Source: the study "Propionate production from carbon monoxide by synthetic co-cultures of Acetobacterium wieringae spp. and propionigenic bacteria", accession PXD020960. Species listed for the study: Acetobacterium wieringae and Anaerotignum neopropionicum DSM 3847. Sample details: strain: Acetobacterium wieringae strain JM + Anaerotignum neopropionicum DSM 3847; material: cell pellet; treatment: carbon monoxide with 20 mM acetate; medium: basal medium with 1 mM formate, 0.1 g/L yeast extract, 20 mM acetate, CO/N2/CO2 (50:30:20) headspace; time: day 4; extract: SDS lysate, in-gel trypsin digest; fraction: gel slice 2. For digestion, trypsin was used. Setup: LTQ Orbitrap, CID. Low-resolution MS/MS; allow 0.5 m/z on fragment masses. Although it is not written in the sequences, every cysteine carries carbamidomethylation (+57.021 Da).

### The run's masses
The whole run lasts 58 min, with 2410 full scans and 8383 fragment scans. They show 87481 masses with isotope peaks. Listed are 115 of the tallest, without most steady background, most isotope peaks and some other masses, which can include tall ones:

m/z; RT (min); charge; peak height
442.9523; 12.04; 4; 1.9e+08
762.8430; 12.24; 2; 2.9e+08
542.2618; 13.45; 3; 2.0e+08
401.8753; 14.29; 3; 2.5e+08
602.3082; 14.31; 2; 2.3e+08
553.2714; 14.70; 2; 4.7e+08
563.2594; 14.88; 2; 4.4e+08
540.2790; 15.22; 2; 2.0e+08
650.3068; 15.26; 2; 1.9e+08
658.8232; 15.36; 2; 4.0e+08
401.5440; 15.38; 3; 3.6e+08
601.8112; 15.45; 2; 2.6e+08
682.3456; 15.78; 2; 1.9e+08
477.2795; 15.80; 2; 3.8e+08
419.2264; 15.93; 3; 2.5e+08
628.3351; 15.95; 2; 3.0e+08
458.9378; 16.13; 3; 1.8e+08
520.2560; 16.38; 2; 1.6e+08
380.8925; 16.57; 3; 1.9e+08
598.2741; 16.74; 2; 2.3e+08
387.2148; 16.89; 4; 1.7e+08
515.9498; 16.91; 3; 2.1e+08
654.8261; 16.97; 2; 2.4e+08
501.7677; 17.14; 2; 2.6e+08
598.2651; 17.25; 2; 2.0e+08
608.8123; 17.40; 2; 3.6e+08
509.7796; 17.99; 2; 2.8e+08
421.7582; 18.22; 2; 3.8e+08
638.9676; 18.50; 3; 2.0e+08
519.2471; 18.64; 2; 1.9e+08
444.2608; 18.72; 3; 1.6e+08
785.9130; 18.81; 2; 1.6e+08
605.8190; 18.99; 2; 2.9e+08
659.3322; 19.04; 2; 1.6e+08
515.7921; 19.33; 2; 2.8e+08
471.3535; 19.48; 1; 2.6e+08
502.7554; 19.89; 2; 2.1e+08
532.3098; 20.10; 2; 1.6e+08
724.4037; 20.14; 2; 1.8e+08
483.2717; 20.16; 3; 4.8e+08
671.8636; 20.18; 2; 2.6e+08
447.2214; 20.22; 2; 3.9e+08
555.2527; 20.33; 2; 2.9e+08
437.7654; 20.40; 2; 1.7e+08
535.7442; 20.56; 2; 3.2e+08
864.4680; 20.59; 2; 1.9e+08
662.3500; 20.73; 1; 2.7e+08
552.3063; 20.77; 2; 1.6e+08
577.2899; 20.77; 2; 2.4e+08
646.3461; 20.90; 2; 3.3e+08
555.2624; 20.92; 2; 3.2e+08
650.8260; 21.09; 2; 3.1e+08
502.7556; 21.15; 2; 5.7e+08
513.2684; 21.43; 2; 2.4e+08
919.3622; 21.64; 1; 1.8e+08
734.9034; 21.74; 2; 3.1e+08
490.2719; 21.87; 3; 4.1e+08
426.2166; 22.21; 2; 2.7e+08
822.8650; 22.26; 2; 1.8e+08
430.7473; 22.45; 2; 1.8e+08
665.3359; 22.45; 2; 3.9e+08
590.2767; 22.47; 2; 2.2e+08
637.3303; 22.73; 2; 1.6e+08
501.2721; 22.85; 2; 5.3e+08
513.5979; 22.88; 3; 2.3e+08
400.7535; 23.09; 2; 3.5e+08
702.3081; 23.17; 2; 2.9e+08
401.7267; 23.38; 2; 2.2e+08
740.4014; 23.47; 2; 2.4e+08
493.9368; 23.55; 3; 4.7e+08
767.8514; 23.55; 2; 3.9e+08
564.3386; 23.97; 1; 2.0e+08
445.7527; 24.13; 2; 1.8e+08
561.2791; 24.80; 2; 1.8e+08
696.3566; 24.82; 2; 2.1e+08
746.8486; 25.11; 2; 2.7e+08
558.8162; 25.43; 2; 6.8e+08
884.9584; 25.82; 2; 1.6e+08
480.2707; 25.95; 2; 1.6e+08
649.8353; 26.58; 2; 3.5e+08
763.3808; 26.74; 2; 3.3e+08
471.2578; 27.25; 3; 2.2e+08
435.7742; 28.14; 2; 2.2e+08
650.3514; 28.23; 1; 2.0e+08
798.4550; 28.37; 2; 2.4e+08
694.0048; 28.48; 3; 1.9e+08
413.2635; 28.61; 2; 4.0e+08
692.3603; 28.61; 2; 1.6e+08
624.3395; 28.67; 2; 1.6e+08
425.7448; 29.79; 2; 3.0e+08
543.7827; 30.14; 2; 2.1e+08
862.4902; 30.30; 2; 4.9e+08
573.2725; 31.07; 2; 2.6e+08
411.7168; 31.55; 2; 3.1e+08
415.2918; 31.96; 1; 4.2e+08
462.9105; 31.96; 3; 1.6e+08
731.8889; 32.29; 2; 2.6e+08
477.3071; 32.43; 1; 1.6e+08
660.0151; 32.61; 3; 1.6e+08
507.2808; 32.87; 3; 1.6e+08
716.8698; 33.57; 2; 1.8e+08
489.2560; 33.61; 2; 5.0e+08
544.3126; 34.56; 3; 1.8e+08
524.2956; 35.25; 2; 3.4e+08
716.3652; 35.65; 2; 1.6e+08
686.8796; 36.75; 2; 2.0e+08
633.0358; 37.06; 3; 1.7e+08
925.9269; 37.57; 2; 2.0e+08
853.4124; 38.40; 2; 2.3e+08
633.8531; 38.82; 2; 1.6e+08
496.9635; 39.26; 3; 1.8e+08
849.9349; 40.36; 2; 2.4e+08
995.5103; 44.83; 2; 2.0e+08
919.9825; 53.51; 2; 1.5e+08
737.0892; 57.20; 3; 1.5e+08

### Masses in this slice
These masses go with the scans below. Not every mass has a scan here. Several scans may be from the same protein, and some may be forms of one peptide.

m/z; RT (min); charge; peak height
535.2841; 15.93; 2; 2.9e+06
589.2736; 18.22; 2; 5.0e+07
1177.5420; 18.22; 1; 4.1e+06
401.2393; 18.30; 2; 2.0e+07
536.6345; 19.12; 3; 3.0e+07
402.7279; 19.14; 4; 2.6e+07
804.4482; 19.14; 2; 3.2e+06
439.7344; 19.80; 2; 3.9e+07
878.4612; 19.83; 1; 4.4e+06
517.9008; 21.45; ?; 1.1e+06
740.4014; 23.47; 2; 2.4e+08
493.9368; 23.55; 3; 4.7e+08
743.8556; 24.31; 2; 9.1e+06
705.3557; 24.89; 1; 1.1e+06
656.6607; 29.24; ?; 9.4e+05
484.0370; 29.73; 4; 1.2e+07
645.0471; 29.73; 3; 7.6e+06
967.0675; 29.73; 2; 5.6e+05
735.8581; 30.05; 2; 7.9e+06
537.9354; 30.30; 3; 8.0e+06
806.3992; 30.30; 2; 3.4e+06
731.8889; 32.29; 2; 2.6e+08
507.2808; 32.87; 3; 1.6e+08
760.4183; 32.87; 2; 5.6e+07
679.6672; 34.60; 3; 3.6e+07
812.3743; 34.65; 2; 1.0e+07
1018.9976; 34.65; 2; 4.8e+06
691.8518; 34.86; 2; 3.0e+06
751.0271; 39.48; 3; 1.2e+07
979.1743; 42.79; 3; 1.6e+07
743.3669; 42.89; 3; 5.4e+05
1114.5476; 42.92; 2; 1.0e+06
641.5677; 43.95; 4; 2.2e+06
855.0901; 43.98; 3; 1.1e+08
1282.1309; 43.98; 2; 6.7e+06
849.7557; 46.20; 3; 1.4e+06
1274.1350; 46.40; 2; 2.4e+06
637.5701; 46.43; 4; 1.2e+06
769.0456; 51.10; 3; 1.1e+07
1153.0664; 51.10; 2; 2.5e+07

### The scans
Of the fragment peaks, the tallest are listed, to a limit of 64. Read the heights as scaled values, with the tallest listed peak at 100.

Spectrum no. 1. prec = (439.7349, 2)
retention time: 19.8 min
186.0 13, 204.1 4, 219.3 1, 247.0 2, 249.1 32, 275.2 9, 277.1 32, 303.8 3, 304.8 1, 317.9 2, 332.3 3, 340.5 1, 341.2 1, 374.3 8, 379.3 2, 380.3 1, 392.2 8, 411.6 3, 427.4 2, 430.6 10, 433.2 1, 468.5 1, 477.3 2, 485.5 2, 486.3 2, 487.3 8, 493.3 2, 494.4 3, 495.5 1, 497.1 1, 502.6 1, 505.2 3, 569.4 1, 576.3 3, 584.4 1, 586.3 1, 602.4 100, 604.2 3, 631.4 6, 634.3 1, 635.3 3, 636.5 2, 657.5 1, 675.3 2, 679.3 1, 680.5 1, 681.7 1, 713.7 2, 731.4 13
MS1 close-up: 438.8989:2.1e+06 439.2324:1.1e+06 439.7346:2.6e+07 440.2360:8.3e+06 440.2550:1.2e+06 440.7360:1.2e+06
Labelled peaks: y6 at 602.4, a2 at 249.1, b2 at 277.1, y7 at 731.4, y2-H2O at 186.0, precursor-H2O^2+ at 430.6, y3 at 275.2, b3 at 392.2, y4 at 374.3, y2 at 204.1, b4 at 505.2, b5 at 604.2, a5 at 576.3, a4 at 477.3, b6 at 675.3
Candidates, best first:
#1 FEDLVAGK	firm, 99%

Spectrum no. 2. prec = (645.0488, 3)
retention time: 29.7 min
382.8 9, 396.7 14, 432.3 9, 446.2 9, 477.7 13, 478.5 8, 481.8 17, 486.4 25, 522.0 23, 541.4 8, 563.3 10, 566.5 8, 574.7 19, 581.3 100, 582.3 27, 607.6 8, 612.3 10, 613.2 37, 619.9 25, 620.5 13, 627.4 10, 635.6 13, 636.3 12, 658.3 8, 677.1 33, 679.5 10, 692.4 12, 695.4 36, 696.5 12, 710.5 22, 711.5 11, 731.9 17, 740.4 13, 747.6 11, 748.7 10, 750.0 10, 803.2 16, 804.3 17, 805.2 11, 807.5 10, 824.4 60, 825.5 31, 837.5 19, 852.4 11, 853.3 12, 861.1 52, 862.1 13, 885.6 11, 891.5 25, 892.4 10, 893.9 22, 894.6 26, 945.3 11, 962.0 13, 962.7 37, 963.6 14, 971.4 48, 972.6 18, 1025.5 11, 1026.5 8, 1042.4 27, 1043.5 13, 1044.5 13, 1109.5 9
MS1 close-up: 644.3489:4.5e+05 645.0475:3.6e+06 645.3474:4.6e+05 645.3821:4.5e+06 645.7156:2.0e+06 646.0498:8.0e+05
Labelled peaks: y5 at 581.3, y7 at 824.4, y15^2+ at 861.1, y8 at 971.4, b9 at 962.7, b6 at 695.4, b12^2+ at 677.1, y7 isotope at 825.5, y9 at 1042.4, y11^2+ at 619.9, y8^2+ at 486.4, b8 at 891.5, y9^2+ at 522.0, b16^2+ at 893.9, b15^2+ at 837.5, y8 isotope at 972.6, b9^2+ at 481.8, b9 isotope at 963.6, b7^2+ at 396.7, y13^2+ at 740.4, y9 isotope at 1043.5, y6-H2O at 692.4, b6 isotope at 696.5, b8 isotope at 892.4, b11^2+ at 612.3, b8^2+ at 446.2
Candidates, best first:
#1 LVLKQLPVAFNEPSHIK	firm, 99%

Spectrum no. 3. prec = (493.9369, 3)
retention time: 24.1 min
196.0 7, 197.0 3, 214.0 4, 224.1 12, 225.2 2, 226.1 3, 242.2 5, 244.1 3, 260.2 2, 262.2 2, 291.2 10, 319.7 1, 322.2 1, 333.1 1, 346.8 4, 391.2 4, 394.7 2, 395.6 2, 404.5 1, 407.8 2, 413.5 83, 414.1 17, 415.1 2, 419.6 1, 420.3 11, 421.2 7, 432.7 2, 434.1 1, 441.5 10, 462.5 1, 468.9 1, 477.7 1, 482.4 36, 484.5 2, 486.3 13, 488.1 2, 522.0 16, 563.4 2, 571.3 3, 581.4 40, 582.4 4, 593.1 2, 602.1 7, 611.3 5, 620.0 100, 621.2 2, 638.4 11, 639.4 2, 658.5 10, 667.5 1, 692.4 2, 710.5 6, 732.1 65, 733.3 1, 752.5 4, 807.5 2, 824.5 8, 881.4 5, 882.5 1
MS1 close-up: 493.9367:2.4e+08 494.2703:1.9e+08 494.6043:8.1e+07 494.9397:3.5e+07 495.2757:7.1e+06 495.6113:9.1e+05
Against scan 2, the neutral mass is about 453.34 Da lighter. Shared peaks include that scan's y5, y7, y8^2+, y9^2+ and y11^2+.
Labelled peaks: y11^2+ at 620.0, y5 at 581.4, y9^2+ at 522.0, y8^2+ at 486.3, b2-H2O at 224.1, b6-H2O at 638.4, b4-H2O at 420.3, b12-H2O^2+ at 658.5, y5^2+ at 291.2, b8-H2O^2+ at 441.5, y7 at 824.5, y6 at 710.5, b8-H2O at 881.4, b7-H2O at 752.5, y6-H2O^2+ at 346.8, y5 isotope at 582.4, y10^2+ at 571.3, y2 at 260.2, y7-NH3 at 807.5, y6-H2O at 692.4, b8-H2O isotope at 882.5
Candidates, best first:
#1 QLPVAFNEPSHIK	firm, 99%

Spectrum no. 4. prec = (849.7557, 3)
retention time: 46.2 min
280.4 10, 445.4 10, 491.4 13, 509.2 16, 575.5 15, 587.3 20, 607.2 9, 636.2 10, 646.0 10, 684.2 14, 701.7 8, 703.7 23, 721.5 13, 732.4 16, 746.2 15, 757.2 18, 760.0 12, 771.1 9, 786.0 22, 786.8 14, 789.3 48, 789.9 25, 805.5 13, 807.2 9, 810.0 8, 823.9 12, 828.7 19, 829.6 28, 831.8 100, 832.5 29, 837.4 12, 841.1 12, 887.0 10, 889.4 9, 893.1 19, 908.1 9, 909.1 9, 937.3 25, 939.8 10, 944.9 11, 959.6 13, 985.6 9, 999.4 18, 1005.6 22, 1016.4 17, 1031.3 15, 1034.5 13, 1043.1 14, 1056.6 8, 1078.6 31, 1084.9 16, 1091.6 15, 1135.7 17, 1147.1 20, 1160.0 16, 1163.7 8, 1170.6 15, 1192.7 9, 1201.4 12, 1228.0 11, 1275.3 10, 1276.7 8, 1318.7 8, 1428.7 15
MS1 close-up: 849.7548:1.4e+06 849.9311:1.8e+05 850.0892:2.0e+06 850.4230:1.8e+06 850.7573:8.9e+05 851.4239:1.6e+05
Labelled peaks: y9 at 789.3, b19^2+ at 937.3, b15-H2O^2+ at 786.0, b21^2+ at 1016.4, y8 at 732.4, y15 at 1428.7, y11 at 959.6, b25^2+ at 1201.4, b9-H2O at 889.4
Candidates, best first:
#1 GGKEMAEFGPDWIVAIGGGSALDAAK	good, 90%

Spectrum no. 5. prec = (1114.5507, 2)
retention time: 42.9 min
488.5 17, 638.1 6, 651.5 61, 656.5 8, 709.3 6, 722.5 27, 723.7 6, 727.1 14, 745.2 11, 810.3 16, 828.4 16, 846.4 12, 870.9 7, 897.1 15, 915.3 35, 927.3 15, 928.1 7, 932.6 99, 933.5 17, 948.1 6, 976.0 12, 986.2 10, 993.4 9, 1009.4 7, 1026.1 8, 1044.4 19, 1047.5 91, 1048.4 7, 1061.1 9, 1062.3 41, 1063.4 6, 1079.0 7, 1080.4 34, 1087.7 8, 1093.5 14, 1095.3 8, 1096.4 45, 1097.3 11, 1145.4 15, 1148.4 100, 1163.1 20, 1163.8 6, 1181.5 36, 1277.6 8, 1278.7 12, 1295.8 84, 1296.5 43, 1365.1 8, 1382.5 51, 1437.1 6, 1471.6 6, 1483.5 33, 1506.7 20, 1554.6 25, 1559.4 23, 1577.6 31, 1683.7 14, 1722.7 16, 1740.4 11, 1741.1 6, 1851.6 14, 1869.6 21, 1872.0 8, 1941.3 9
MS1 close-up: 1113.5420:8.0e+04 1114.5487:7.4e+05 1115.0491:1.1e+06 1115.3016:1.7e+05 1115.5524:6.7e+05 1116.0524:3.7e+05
Labelled peaks: y10 at 1148.4, y8 at 932.6, y9 at 1047.5, y11 at 1295.8, y5 at 651.5, y12 at 1382.5, b12 at 1296.5, b10-H2O at 1062.3, b11 at 1181.5, b9-H2O at 915.3, b10 at 1080.4, y13 at 1483.5, b15 at 1577.6, y6 at 722.5, y14 at 1554.6, b17 at 1869.6, b14 at 1506.7, y4 at 488.5, b16-H2O at 1722.7, b8-H2O at 828.4, b7-H2O at 727.1, y15 at 1683.7, b17-H2O at 1851.6, b8 at 846.4, y11-NH3 or b12-H2O at 1278.7, b7 at 745.2, y18^2+ at 986.2, y11-H2O at 1277.6, y17 at 1872.0, y9 isotope at 1048.4, y19^2+ at 1079.0, b10-H2O isotope at 1063.4
Candidates, best first:
#1 AWVSTEATSFTDPLAYEAIR	firm, 99%

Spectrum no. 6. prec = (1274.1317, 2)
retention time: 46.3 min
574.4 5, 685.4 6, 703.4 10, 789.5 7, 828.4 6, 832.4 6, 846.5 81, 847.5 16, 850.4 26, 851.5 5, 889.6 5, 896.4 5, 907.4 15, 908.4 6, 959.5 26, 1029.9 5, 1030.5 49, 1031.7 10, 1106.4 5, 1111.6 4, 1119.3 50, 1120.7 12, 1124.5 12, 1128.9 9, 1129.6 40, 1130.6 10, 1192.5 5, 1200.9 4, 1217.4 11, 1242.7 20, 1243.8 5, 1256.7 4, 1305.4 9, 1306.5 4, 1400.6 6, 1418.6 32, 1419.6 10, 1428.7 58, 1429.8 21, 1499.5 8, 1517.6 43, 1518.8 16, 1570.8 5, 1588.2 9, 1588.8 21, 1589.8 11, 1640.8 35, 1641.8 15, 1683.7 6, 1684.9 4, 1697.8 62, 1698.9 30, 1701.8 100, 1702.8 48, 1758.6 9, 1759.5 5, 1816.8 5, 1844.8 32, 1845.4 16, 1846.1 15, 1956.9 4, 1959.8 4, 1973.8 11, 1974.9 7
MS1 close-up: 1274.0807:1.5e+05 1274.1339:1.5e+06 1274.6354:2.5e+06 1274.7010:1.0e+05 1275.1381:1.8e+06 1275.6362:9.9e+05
Same neutral mass as scan 4, in a different charge state and at about the same time. The peaks in common include scan 4's y9, y11 and y15.
Labelled peaks: b16 at 1701.8, y10 at 846.5, y18 at 1697.8, y15 at 1428.7, b11 at 1119.3, y12 at 1030.5, b16 isotope at 1702.8, b14 at 1517.6, y13 at 1129.6, y17 at 1640.8, y19 at 1844.8, b13 at 1418.6, y18 isotope at 1698.9, b8 at 850.4, y11 at 959.5, b15 at 1588.8, y15 isotope at 1429.8, y14 at 1242.7, y10 isotope at 847.5, b14 isotope at 1518.8, y17 isotope at 1641.8, b9 at 907.4, b15 isotope at 1589.8, y20 at 1973.8, y24^2+ at 1217.4, b7 at 703.4, y12 isotope at 1031.7, b13 isotope at 1419.6, y13 isotope at 1130.6, b12 at 1305.4, b14-H2O at 1499.5, y9 at 789.5, y20 isotope at 1974.9, y10-H2O at 828.4, b13-H2O at 1400.6, b16-H2O at 1683.7, b8-H2O at 832.4, b7-H2O at 685.4, b9 isotope at 908.4, b8 isotope at 851.5, b6 at 574.4, y14 isotope at 1243.8, b15-H2O at 1570.8, b20 at 1959.8, b12 isotope at 1306.5, y13-H2O at 1111.6, y20-NH3 at 1956.9
Candidates, best first:
#1 GGKEMAEFGPDWIVAIGGGSALDAAK	firm, 99%

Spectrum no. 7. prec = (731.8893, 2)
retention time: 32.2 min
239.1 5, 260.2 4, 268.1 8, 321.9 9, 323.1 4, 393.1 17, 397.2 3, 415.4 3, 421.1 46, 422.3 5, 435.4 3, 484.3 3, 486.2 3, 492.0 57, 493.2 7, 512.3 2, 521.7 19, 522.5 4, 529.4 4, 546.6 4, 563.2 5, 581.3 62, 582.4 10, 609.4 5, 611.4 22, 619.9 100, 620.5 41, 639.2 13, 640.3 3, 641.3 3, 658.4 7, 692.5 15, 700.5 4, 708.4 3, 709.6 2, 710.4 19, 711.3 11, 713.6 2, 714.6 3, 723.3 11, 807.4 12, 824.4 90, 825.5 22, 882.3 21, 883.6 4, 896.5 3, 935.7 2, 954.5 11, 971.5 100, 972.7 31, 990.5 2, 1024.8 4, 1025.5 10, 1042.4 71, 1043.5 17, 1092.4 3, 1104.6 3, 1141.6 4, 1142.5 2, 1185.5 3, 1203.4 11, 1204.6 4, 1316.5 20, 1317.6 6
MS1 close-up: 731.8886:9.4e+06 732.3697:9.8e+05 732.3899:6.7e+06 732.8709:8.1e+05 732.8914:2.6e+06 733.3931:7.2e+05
Against scan 3, the neutral mass is about 17.02 Da lighter. Shared peaks include that scan's y2, y5, y6, y7, y8^2+, y9^2+ and y11^2+.
Labelled peaks: y11^2+ at 619.9, y8 at 971.5, y7 at 824.4, y9 at 1042.4, y5 at 581.3, b5 at 492.0, b4 at 421.1, y8 isotope at 972.7, y7 isotope at 825.5, b8 at 882.3, b12 at 1316.5, y9^2+ at 521.7, y6 at 710.4, a4 at 393.1, y9 isotope at 1043.5, b6 at 639.2, y6 isotope at 711.3, b11 at 1203.4, y9-NH3 at 1025.5, y5 isotope at 582.4, b3 at 321.9, b5 isotope at 493.2, b12 isotope at 1317.6, y5-H2O at 563.2, y2 at 260.2, y10 at 1141.6, b11 isotope at 1204.6, y4 at 484.3, y8^2+ at 486.2, b6 isotope at 640.3, b11-H2O at 1185.5, y3 at 397.2, y10 isotope at 1142.5
Candidates, best first:
#1 [Gln->pyro-Glu]-QLPVAFNEPSHIK	firm, 99%

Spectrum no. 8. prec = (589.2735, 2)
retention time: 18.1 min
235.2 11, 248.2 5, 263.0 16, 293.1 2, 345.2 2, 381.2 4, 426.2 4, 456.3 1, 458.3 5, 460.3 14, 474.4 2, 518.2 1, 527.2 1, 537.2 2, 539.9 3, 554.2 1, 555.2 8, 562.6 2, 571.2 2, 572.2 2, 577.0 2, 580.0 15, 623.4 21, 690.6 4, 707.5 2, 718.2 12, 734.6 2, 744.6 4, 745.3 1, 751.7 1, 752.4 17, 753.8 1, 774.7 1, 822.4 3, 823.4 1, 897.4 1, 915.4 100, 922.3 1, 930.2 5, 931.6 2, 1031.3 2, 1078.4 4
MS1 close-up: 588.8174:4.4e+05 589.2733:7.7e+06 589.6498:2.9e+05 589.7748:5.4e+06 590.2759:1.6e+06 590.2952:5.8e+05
Labelled peaks: y7 at 915.4, y5 at 623.4, y6 at 752.4, b2 at 263.0, precursor-H2O^2+ at 580.0, y4 at 460.3, b5 at 718.2, a2 at 235.2, b4 at 555.2, y7^2+ at 458.3, b7 at 930.2, y2 at 248.2, y8 at 1078.4, b3 at 426.2, y8^2+ at 539.9, b4-H2O at 537.2
Candidates, best first:
#1 VYYEYPDTK	firm, 99%

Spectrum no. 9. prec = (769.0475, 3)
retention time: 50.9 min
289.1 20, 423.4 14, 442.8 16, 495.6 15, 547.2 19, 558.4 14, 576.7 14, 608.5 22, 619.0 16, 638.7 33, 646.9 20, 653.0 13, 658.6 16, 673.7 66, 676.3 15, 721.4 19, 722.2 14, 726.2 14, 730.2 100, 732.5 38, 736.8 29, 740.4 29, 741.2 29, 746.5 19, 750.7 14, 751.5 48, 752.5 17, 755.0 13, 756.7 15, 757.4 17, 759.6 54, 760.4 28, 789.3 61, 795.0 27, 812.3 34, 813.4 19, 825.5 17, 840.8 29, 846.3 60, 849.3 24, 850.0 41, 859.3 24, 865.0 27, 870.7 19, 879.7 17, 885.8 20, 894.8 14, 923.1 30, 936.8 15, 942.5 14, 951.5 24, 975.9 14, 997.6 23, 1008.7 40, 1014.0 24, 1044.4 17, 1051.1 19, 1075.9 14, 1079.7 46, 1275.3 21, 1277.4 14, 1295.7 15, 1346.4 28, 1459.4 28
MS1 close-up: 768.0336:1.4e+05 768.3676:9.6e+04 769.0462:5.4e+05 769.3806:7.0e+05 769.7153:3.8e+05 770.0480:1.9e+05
Against scan 6, this peptide measures about 242.13 Da lighter. Recurring here: scan 6's y9 and y10. Moved by the same mass: scan 6's b14 to 1275.3 (b11 here), b15 to 1346.4 (b12 here), b16 to 1459.4 (b13 here).
Labelled peaks: b13^2+ at 730.2, b12^2+ at 673.7, y9 at 789.3, y10 at 846.3, b20^2+ at 1008.7, y8 at 732.5, b11^2+ at 638.7, y19^2+ at 923.1, b13 at 1459.4, b12 at 1346.4, y18^2+ or a8 at 849.3, b17^2+ or b8-H2O at 859.3, b19^2+ at 951.5, b11 at 1275.3, b18-H2O^2+ at 885.8, y3 at 289.1, b13-H2O^2+ at 721.4, b21^2+ at 1044.4, b18^2+ at 894.8
Candidates, best first:
#1 EMAEFGPDWIVAIGGGSALDAAK	good, 90%

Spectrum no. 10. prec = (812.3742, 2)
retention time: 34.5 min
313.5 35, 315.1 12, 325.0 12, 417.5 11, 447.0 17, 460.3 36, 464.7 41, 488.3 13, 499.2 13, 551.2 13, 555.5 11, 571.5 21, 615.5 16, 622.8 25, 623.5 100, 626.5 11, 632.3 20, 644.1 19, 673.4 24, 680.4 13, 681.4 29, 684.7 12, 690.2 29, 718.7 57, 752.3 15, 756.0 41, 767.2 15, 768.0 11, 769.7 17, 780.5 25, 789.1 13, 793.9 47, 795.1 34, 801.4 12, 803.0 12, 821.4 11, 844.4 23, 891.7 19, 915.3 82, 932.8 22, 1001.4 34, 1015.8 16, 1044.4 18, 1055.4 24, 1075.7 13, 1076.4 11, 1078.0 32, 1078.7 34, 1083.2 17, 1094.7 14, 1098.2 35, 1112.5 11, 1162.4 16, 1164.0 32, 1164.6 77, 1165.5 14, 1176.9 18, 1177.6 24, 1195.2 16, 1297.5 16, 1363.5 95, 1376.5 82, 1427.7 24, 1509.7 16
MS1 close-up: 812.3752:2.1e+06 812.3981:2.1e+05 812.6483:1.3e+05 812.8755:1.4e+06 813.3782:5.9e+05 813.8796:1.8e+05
Compared with scan 8, the neutral mass is about 446.20 Da heavier. Recurring here: that scan's y4, y5, y6, y7 and y8. Shifted by that mass: scan 8's b4 to 1001.4 (b7 here), b5 to 1164.6 (b8 here), b7 to 1376.5 (b10 here).
Labelled peaks: y5 at 623.5, y10 at 1363.5, b10 at 1376.5, y7 at 915.3, b8 at 1164.6, y11^2+ at 756.0, y4 at 460.3, y8 at 1078.7, b7 at 1001.4, a5 at 681.4, y9 at 1177.6, b3 at 447.0, y6 at 752.3, b8 isotope at 1165.5
Candidates, best first:
#1 IM[Oxidation]WVYYEYPDTK	firm, 99%

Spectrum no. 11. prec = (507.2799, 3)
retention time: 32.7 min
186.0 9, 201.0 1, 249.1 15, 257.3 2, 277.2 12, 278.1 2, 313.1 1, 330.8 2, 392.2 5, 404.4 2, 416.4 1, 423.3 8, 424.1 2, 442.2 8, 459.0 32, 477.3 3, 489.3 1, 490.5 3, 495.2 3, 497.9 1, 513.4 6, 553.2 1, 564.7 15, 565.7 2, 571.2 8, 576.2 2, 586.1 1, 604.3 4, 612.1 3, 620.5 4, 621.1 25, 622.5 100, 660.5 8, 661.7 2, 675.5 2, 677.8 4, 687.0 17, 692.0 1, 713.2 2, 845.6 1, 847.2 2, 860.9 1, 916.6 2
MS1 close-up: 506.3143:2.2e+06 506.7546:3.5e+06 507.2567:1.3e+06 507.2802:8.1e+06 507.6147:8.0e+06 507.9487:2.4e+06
Compared with scan 1, the neutral mass is about 641.36 Da heavier. Recurring here: that scan's b2, b3 and b5. Moved by the same mass: scan 1's y3 to 916.6 (y8 here).
Labelled peaks: y11^2+ at 622.5, y8^2+ at 459.0, y12^2+ at 687.0, y10^2+ at 564.7, a2 at 249.1, b2 at 277.2, y7^2+ at 423.3, y5 at 660.5, y4 at 513.4, b3 at 392.2, b5 at 604.3, a4 at 477.3, y5^2+ at 330.8, y8 at 916.6
Candidates, best first:
#1 FEDLVAGKFPQLR	firm, 99%

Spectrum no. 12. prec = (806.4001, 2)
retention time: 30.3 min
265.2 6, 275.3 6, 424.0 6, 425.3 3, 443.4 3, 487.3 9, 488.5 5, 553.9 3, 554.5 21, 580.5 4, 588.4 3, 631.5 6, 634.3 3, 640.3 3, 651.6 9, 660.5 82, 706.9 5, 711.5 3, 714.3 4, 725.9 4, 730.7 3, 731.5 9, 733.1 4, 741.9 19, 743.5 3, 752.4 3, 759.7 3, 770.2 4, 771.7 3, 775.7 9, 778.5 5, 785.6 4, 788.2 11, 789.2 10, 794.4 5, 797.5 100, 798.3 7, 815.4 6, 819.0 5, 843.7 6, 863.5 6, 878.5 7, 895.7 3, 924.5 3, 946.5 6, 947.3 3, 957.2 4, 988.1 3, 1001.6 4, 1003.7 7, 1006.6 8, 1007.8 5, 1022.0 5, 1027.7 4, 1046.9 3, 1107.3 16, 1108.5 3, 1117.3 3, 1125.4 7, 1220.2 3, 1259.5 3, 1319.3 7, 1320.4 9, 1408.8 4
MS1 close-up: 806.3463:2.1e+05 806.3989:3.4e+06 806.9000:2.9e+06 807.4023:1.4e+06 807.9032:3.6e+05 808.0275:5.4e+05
Compared with scan 1, the neutral mass is about 733.33 Da heavier. Shared peaks include scan 1's y7. Shifted by that mass: scan 1's b3 to 1125.4 (b9 here), b6 to 1408.8 (b12 here).
Labelled peaks: precursor-H2O^2+ at 797.5, y12^2+ at 660.5, y10^2+ at 554.5, y13^2+ at 741.9, b9-H2O or y10 at 1107.3, y12-H2O^2+ at 651.6, y7 at 731.5, y5 or b4-H2O at 487.3, y9 at 1006.6, y8 at 878.5, b9 at 1125.4, a2 at 265.2, y9 isotope at 1007.8, b12 at 1408.8, y7-NH3 at 714.3
Candidates, best first:
#1 EYPDTKFEDLVAGK	firm, 99%

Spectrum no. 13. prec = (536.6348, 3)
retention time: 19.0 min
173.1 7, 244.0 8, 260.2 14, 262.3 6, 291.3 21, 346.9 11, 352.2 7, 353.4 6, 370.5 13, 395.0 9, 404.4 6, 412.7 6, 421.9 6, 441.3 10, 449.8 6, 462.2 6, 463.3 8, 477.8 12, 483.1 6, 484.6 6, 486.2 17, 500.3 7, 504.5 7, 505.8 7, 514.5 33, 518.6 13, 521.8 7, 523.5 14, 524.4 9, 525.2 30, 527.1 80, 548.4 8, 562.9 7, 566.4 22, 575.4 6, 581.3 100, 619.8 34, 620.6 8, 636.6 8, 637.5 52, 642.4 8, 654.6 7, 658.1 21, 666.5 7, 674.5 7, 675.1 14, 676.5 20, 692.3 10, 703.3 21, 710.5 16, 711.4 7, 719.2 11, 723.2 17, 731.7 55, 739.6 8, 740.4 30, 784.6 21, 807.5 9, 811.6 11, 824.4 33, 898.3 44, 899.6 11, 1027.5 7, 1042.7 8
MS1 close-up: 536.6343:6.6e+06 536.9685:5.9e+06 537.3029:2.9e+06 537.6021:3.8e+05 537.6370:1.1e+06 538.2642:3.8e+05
Compared with scan 3, the neutral mass is about 128.09 Da heavier. The peaks in common include that scan's y2, y5, y5^2+, y6, y7, y8^2+, y9^2+ and y11^2+.
Labelled peaks: y5 at 581.3, b13^2+ at 731.7, b6 at 637.5, b8 at 898.3, y11^2+ at 619.8, y7 at 824.4, b9^2+ at 514.5, y13^2+ at 740.4, b5 at 566.4, b7 at 784.6, y5^2+ at 291.3, y12^2+ at 676.5, y8^2+ at 486.2, y6 at 710.5, b12^2+ at 675.1, y2 at 260.2, b3 at 370.5, y6-H2O at 692.3, y7-NH3 at 807.5, y9 at 1042.7, b5-H2O at 548.4, y6 isotope at 711.4, y9^2+ at 521.8, b9 at 1027.5, y7^2+ at 412.7, b8^2+ at 449.8
Candidates, best first:
#1 KQLPVAFNEPSHIK	firm, 99%

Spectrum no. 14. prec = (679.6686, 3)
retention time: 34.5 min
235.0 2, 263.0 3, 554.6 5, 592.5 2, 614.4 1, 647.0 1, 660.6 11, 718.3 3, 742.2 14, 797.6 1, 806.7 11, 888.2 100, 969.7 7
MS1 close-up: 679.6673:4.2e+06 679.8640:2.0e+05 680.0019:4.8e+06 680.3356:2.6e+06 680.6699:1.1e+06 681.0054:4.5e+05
Relative to scan 12, this peptide measures about 425.20 Da heavier. Recurring here: that scan's y10^2+, y12^2+ and y13^2+.
Labelled peaks: y15^2+ at 888.2, y13^2+ at 742.2, y14^2+ at 806.7, y12^2+ at 660.6, y16^2+ at 969.7, y10^2+ at 554.6, b2 at 263.0, b5 at 718.3, y15^3+ at 592.5, a2 at 235.0
Candidates, best first:
#1 VYYEYPDTKFEDLVAGK	good, 90%

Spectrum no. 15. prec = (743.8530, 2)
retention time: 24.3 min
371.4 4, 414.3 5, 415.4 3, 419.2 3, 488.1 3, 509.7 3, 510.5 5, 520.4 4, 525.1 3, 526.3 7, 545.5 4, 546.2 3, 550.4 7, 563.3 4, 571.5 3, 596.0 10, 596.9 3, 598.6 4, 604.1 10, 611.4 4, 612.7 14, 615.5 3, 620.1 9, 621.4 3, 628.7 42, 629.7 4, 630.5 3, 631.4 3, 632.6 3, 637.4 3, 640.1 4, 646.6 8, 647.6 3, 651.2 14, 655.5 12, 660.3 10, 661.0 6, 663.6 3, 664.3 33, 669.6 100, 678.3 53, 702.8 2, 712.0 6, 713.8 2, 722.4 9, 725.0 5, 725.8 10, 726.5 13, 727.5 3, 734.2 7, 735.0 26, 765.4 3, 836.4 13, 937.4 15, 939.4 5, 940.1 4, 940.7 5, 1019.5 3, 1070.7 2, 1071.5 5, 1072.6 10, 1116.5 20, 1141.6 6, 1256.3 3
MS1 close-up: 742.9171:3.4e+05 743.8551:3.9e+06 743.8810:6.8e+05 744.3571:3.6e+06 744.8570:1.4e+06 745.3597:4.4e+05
Labelled peaks: y13-H2O^2+ or b13-H2O^2+ at 669.6, y13^2+ or b13^2+ at 678.3, b12^2+ at 628.7, precursor-H2O^2+ at 735.0, y9 or b9 at 937.4, y6 or b6 at 651.2, y8 or b8 at 836.4, b7 at 722.4, b11 at 1141.6, y7 at 765.4, b4-H2O at 419.2
Candidates, best first:
#1 MPAHITANTGM[Oxidation]DVL	firm, 99%

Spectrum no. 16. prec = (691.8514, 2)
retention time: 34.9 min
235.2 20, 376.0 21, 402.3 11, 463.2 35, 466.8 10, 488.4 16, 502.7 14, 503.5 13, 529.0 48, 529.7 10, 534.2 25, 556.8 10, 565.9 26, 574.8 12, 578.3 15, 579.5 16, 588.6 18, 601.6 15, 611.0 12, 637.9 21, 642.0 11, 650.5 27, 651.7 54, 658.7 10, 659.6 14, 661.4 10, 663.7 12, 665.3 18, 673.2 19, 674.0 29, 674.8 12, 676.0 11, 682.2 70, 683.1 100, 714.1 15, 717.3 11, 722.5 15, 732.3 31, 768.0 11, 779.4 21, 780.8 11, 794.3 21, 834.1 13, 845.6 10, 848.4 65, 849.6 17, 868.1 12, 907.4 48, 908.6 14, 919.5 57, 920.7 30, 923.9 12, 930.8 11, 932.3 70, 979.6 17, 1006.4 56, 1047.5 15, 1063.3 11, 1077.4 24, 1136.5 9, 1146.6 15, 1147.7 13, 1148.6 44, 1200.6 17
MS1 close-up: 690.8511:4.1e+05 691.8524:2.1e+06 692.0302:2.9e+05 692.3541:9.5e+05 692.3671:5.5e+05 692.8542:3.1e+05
Relative to scan 5, this peptide measures about 845.40 Da lighter. The peaks in common include scan 5's y4, y5, y6, y8, y9 and y10. Moved by the same mass: that scan's b10 to 235.2 (b2 here), b14 to 661.4 (b6 here), b15 to 732.3 (b7 here).
Labelled peaks: precursor-H2O^2+ at 683.1, y8 at 932.3, y5 at 651.7, y10 at 1148.6, b7 at 732.3, b10-H2O at 1077.4, b2 at 235.2, y4 at 488.4, y6 at 722.5, y9 at 1047.5, y10^2+ at 574.8, y8^2+ at 466.8, b6 at 661.4
Candidates, best first:
#1 SFTDPLAYEAIR	firm, 99%

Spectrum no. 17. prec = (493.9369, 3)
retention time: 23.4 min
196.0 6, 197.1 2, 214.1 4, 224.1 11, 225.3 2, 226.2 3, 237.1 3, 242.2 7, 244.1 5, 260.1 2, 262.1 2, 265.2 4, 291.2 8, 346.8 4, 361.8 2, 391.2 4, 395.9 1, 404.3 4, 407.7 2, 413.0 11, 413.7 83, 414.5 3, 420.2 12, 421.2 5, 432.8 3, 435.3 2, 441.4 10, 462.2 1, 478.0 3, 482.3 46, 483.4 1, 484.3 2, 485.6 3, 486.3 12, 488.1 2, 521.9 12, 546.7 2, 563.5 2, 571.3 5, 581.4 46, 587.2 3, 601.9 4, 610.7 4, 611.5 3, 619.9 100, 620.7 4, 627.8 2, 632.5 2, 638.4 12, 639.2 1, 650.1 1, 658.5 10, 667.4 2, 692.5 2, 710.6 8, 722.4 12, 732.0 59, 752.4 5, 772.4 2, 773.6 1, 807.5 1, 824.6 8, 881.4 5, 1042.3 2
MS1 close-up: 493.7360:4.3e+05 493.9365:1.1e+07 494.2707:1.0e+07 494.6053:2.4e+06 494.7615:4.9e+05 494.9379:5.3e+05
Same precursor as scan 3. The peaks in common include that scan's y5, y5^2+, y6, y7, y8^2+, y9^2+, y10^2+ and y11^2+.
Labelled peaks: y11^2+ at 619.9, y11^3+ at 413.7, y5 at 581.4, y9^2+ at 521.9, y8^2+ at 486.3, b6-H2O at 638.4, b4-H2O at 420.2, y7^2+ at 413.0, b2-H2O at 224.1, b8-H2O^2+ at 441.4, b12-H2O^2+ at 658.5, y5^2+ at 291.2, y6 at 710.6, y7 at 824.6, y10^2+ at 571.3, b11-H2O^2+ at 601.9, a2 at 214.1, precursor-H2O^3+ at 488.1, y6-H2O at 692.5, b6-H2O isotope at 639.2
Candidates, best first:
#1 QLPVAFNEPSHIK	firm, 99%

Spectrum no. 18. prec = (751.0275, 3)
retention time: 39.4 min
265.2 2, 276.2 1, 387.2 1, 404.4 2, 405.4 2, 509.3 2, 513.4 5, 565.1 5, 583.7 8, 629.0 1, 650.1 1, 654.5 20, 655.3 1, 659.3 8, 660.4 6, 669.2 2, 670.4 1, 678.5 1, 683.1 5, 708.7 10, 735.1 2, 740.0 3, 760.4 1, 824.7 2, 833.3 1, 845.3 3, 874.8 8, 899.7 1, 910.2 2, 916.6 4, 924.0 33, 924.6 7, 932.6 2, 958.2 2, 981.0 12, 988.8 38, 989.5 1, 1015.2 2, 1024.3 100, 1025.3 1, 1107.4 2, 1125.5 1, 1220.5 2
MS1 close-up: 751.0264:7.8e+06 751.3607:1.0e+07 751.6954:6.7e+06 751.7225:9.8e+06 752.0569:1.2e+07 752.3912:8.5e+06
Labelled peaks: b20^2+ at 1024.3, b19^2+ at 988.8, b18^2+ at 924.0, b17^2+ at 874.8, b17^3+ at 583.7, b20^3+ at 683.1, b20-H2O^2+ at 1015.2
Candidates, best first:
#1 M[Oxidation]PAHITANTGMDVLAHAVEAW	fair, 65%
#2 MPAHITANTGM[Oxidation]DVLAHAVEAW	speculative, 25%
Same sequence; the site is what is uncertain.

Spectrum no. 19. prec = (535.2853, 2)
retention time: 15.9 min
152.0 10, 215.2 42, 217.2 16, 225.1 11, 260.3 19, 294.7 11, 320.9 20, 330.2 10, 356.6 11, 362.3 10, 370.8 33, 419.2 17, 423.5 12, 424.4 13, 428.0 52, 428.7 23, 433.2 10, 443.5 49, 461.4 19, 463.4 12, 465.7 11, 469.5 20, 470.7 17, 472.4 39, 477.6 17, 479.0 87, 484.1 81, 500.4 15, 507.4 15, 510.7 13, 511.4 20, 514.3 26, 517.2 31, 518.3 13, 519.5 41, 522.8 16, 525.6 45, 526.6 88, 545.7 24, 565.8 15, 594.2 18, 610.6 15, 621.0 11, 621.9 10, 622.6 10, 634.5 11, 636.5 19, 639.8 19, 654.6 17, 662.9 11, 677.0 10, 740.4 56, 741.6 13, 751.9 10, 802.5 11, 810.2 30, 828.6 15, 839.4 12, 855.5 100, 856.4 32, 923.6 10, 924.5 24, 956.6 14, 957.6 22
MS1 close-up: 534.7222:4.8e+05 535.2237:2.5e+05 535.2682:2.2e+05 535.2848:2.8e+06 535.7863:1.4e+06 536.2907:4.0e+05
Labelled peaks: y7 at 855.5, precursor-H2O^2+ at 526.6, y8^2+ at 479.0, y6 at 740.4, b2 at 215.2, y6^2+ at 370.8, y7 isotope at 856.4, y4 at 511.4, y2 at 260.3, y8 at 956.6, y6 isotope at 741.6, b3 at 330.2, b8 at 923.6
Candidates, best first:
#1 ITDTQNHIK	firm, 99%

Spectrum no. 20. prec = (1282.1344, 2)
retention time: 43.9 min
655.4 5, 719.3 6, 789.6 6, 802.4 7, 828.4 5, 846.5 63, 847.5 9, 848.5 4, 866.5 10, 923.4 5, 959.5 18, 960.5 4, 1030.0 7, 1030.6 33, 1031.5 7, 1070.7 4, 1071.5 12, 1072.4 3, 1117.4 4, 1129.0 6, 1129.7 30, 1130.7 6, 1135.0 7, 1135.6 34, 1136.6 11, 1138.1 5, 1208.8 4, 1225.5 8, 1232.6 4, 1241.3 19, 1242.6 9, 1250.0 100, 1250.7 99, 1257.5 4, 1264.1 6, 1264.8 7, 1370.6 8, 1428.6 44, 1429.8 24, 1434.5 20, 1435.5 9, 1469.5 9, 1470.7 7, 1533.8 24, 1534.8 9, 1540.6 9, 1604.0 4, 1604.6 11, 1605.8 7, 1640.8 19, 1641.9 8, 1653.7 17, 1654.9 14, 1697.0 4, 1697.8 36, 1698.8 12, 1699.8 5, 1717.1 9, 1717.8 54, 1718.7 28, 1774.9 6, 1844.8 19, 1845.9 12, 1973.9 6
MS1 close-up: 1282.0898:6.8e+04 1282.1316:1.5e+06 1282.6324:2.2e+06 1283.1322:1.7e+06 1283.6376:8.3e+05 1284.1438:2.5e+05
Relative to scan 6, the neutral mass is about 16.01 Da heavier. Recurring here: that scan's y12, y13, y14, y15, y17, y18, y19 and y20. Shifted by that mass: scan 6's b7 to 719.3, b8 to 866.5, b9 to 923.4, b11 to 1135.6, b13 to 1434.5.
Labelled peaks: y10 at 846.5, b16 at 1717.8, y15 at 1428.6, y18 at 1697.8, b11 at 1135.6, y12 at 1030.6, y13 at 1129.7, b16 isotope at 1718.7, y15 isotope at 1429.8, b14 at 1533.8, b13 at 1434.5, y17 at 1640.8, y19 at 1844.8, y11 at 959.5, y18 isotope at 1698.8, y19 isotope at 1845.9, b11 isotope at 1136.6, b15 at 1604.6, b8 at 866.5, y14 at 1242.6, y10 isotope at 847.5, b13 isotope at 1435.5, b14 isotope at 1534.8, y17 isotope at 1641.9, b15 isotope at 1605.8, y12 isotope at 1031.5, b7 at 719.3, y9 at 789.6, b17 at 1774.9, y13 isotope at 1130.7, y20 at 1973.9, y10-H2O at 828.4, b9 at 923.4, b23^2+ at 1138.1, y11 isotope at 960.5, b11-H2O at 1117.4
Candidates, best first:
#1 GGKEM[Oxidation]AEFGPDWIVAIGGGSALDAAK	firm, 99%

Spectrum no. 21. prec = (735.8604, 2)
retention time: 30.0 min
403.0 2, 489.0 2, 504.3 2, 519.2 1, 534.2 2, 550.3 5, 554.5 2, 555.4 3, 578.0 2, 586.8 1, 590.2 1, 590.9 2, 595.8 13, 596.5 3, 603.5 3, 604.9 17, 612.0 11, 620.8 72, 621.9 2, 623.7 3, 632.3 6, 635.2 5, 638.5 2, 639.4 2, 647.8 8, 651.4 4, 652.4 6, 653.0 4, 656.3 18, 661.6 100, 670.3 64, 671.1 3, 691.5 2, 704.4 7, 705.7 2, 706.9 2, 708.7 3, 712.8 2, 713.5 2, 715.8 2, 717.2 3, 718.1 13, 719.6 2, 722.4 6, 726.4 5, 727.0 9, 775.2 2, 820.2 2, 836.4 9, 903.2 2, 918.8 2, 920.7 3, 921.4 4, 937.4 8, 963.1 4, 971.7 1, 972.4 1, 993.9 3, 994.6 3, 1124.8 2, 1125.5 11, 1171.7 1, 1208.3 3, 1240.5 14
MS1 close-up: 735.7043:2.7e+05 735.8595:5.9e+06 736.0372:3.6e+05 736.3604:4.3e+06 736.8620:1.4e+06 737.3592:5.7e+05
Compared with scan 15, the neutral mass is about 15.99 Da lighter. Shared peaks include scan 15's b7. Moved by the same mass, divided by the ion's charge: scan 15's b11 to 1125.5, b12^2+ to 620.8.
Labelled peaks: y13-H2O^2+ or b13-H2O^2+ at 661.6, b12^2+ at 620.8, y13^2+ or b13^2+ at 670.3, b12 at 1240.5, b12-H2O^2+ at 612.0, b11 at 1125.5, precursor-H2O^2+ at 727.0, b8 at 836.4, b9 at 937.4, b7-H2O at 704.4, b7 at 722.4, y6 at 635.2, b5 at 550.3, b6 at 651.4, y9 at 921.4, b10 at 994.6, y5 at 534.2
Candidates, best first:
#1 MPAHITANTGMDVL	firm, 99%

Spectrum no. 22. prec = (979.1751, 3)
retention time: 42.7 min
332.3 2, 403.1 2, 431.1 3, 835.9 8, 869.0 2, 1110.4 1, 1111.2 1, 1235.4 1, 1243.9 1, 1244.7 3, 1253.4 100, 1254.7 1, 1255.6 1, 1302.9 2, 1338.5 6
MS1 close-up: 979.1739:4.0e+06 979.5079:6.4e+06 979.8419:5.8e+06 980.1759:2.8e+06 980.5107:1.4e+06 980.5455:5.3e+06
Labelled peaks: y24^2+ at 1253.4, b4 at 431.1, y25^3+ at 869.0, y25^2+ at 1302.9
Candidates, best first:
#1 FIAVPSTSGTASEITAFSVITDTQNHIK	tentative, 60%

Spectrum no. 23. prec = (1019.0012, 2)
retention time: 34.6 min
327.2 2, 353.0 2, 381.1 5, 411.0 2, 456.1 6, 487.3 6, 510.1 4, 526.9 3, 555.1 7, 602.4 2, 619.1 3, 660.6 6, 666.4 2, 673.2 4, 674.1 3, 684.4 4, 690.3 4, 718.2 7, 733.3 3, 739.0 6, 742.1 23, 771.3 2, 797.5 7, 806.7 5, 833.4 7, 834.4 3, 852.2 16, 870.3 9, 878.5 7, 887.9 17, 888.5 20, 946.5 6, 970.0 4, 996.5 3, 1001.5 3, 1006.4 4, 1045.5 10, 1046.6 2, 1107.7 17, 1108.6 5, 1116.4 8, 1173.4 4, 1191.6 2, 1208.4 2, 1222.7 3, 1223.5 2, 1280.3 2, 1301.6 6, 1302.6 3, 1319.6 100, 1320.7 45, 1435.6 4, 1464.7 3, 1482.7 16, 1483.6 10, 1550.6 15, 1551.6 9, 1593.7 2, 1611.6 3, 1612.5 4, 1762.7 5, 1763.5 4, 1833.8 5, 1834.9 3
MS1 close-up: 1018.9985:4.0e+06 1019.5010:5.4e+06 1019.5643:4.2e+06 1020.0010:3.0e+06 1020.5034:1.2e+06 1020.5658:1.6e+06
The same neutral mass as scan 14, in a different charge state and at about the same time. Shared peaks include that scan's b5, y13^2+ and y15^2+.
Labelled peaks: y12 at 1319.6, y12 isotope at 1320.7, y13^2+ at 742.1, y15^2+ at 887.9, y10 at 1107.7, y13 at 1482.7, b12 at 1550.6, y13 isotope at 1483.6, b12 isotope at 1551.6, y8 at 878.5, b4 at 555.1, b5 at 718.2, y5 at 487.3, y12-H2O at 1301.6, y10 isotope at 1108.6, b14 at 1762.7, b15 at 1833.8, y9 at 1006.4, b14 isotope at 1763.5, b11 at 1435.6, a5 at 690.3, y11 at 1222.7, y14 at 1611.6, y13-H2O at 1464.7, b15 isotope at 1834.9, y14-H2O at 1593.7, y6 at 602.4, y11 isotope at 1223.5
Candidates, best first:
#1 VYYEYPDTKFEDLVAGK	firm, 99%

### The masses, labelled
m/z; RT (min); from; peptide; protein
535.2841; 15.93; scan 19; ITDTQNHIK; Iron-containing alcohol dehydrogenase (A0A5D0WWM4)
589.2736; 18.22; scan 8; VYYEYPDTK; Iron-containing alcohol dehydrogenase (A0A5D0WWM4)
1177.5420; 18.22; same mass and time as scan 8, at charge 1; VYYEYPDTK; Iron-containing alcohol dehydrogenase (A0A5D0WWM4)
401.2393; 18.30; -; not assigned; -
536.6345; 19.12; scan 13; KQLPVAFNEPSHIK; Iron-containing alcohol dehydrogenase (A0A5D0WWM4)
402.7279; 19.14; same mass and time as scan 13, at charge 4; KQLPVAFNEPSHIK; Iron-containing alcohol dehydrogenase (A0A5D0WWM4)
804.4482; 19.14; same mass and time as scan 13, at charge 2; KQLPVAFNEPSHIK; Iron-containing alcohol dehydrogenase (A0A5D0WWM4)
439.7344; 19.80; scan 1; FEDLVAGK; Iron-containing alcohol dehydrogenase (A0A5D0WWM4)
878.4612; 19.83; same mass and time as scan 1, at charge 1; FEDLVAGK; Iron-containing alcohol dehydrogenase (A0A5D0WWM4)
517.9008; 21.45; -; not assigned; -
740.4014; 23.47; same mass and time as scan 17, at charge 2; QLPVAFNEPSHIK; Iron-containing alcohol dehydrogenase (A0A5D0WWM4)
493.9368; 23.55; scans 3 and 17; QLPVAFNEPSHIK; Iron-containing alcohol dehydrogenase (A0A5D0WWM4)
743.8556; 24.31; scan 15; MPAHITANTGM[Oxidation]DVL; Iron-containing alcohol dehydrogenase (A0A5D0WWM4)
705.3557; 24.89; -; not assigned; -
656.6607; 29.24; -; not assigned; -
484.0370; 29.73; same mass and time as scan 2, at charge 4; LVLKQLPVAFNEPSHIK; Iron-containing alcohol dehydrogenase (A0A5D0WWM4)
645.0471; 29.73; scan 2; LVLKQLPVAFNEPSHIK; Iron-containing alcohol dehydrogenase (A0A5D0WWM4)
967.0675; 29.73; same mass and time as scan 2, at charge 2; LVLKQLPVAFNEPSHIK; Iron-containing alcohol dehydrogenase (A0A5D0WWM4)
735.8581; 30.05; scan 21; MPAHITANTGMDVL; Iron-containing alcohol dehydrogenase (A0A5D0WWM4)
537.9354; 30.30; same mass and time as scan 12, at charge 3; EYPDTKFEDLVAGK; Iron-containing alcohol dehydrogenase (A0A5D0WWM4)
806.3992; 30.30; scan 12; EYPDTKFEDLVAGK; Iron-containing alcohol dehydrogenase (A0A5D0WWM4)
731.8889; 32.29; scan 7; [Gln->pyro-Glu]-QLPVAFNEPSHIK; Iron-containing alcohol dehydrogenase (A0A5D0WWM4)
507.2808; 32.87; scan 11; FEDLVAGKFPQLR; Iron-containing alcohol dehydrogenase (A0A5D0WWM4)
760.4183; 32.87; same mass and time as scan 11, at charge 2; FEDLVAGKFPQLR; Iron-containing alcohol dehydrogenase (A0A5D0WWM4)
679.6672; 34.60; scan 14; VYYEYPDTKFEDLVAGK; Iron-containing alcohol dehydrogenase (A0A5D0WWM4)
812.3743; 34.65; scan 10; IM[Oxidation]WVYYEYPDTK; Iron-containing alcohol dehydrogenase (A0A5D0WWM4)
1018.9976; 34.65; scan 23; VYYEYPDTKFEDLVAGK; Iron-containing alcohol dehydrogenase (A0A5D0WWM4)
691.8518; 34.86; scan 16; SFTDPLAYEAIR; Iron-containing alcohol dehydrogenase (A0A5D0WWM4)
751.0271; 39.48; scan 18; M[Oxidation]PAHITANTGMDVLAHAVEAW (site uncertain); Iron-containing alcohol dehydrogenase (A0A5D0WWM4)
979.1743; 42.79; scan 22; FIAVPSTSGTASEITAFSVITDTQNHIK (uncertain); Iron-containing alcohol dehydrogenase (A0A5D0WWM4), if the peptide is right
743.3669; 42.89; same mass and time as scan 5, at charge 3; AWVSTEATSFTDPLAYEAIR; Iron-containing alcohol dehydrogenase (A0A5D0WWM4)
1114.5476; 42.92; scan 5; AWVSTEATSFTDPLAYEAIR; Iron-containing alcohol dehydrogenase (A0A5D0WWM4)
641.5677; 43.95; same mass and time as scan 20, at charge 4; GGKEM[Oxidation]AEFGPDWIVAIGGGSALDAAK; Iron-containing alcohol dehydrogenase (A0A5D0WWM4)
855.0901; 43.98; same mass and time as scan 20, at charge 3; GGKEM[Oxidation]AEFGPDWIVAIGGGSALDAAK; Iron-containing alcohol dehydrogenase (A0A5D0WWM4)
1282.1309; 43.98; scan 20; GGKEM[Oxidation]AEFGPDWIVAIGGGSALDAAK; Iron-containing alcohol dehydrogenase (A0A5D0WWM4)
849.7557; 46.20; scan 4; GGKEMAEFGPDWIVAIGGGSALDAAK; Iron-containing alcohol dehydrogenase (A0A5D0WWM4)
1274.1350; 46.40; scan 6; GGKEMAEFGPDWIVAIGGGSALDAAK; Iron-containing alcohol dehydrogenase (A0A5D0WWM4)
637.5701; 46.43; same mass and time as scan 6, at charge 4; GGKEMAEFGPDWIVAIGGGSALDAAK; Iron-containing alcohol dehydrogenase (A0A5D0WWM4)
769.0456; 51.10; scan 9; EMAEFGPDWIVAIGGGSALDAAK; Iron-containing alcohol dehydrogenase (A0A5D0WWM4)
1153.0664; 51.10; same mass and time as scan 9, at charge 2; EMAEFGPDWIVAIGGGSALDAAK; Iron-containing alcohol dehydrogenase (A0A5D0WWM4)

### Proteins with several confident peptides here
- Scans 1, 2, 3, 4, 5, 6, 7, 8, 9, 10, 11, 12, 13, 14, 15, 16, 17, 18, 19, 20, 21 and 23: 16 peptides of Iron-containing alcohol dehydrogenase (FXB42_01820, A0A5D0WWM4). These scans cover residues 77-127, 151-159 and 182-237 of its 385 residues. Scan 22 may belong here too.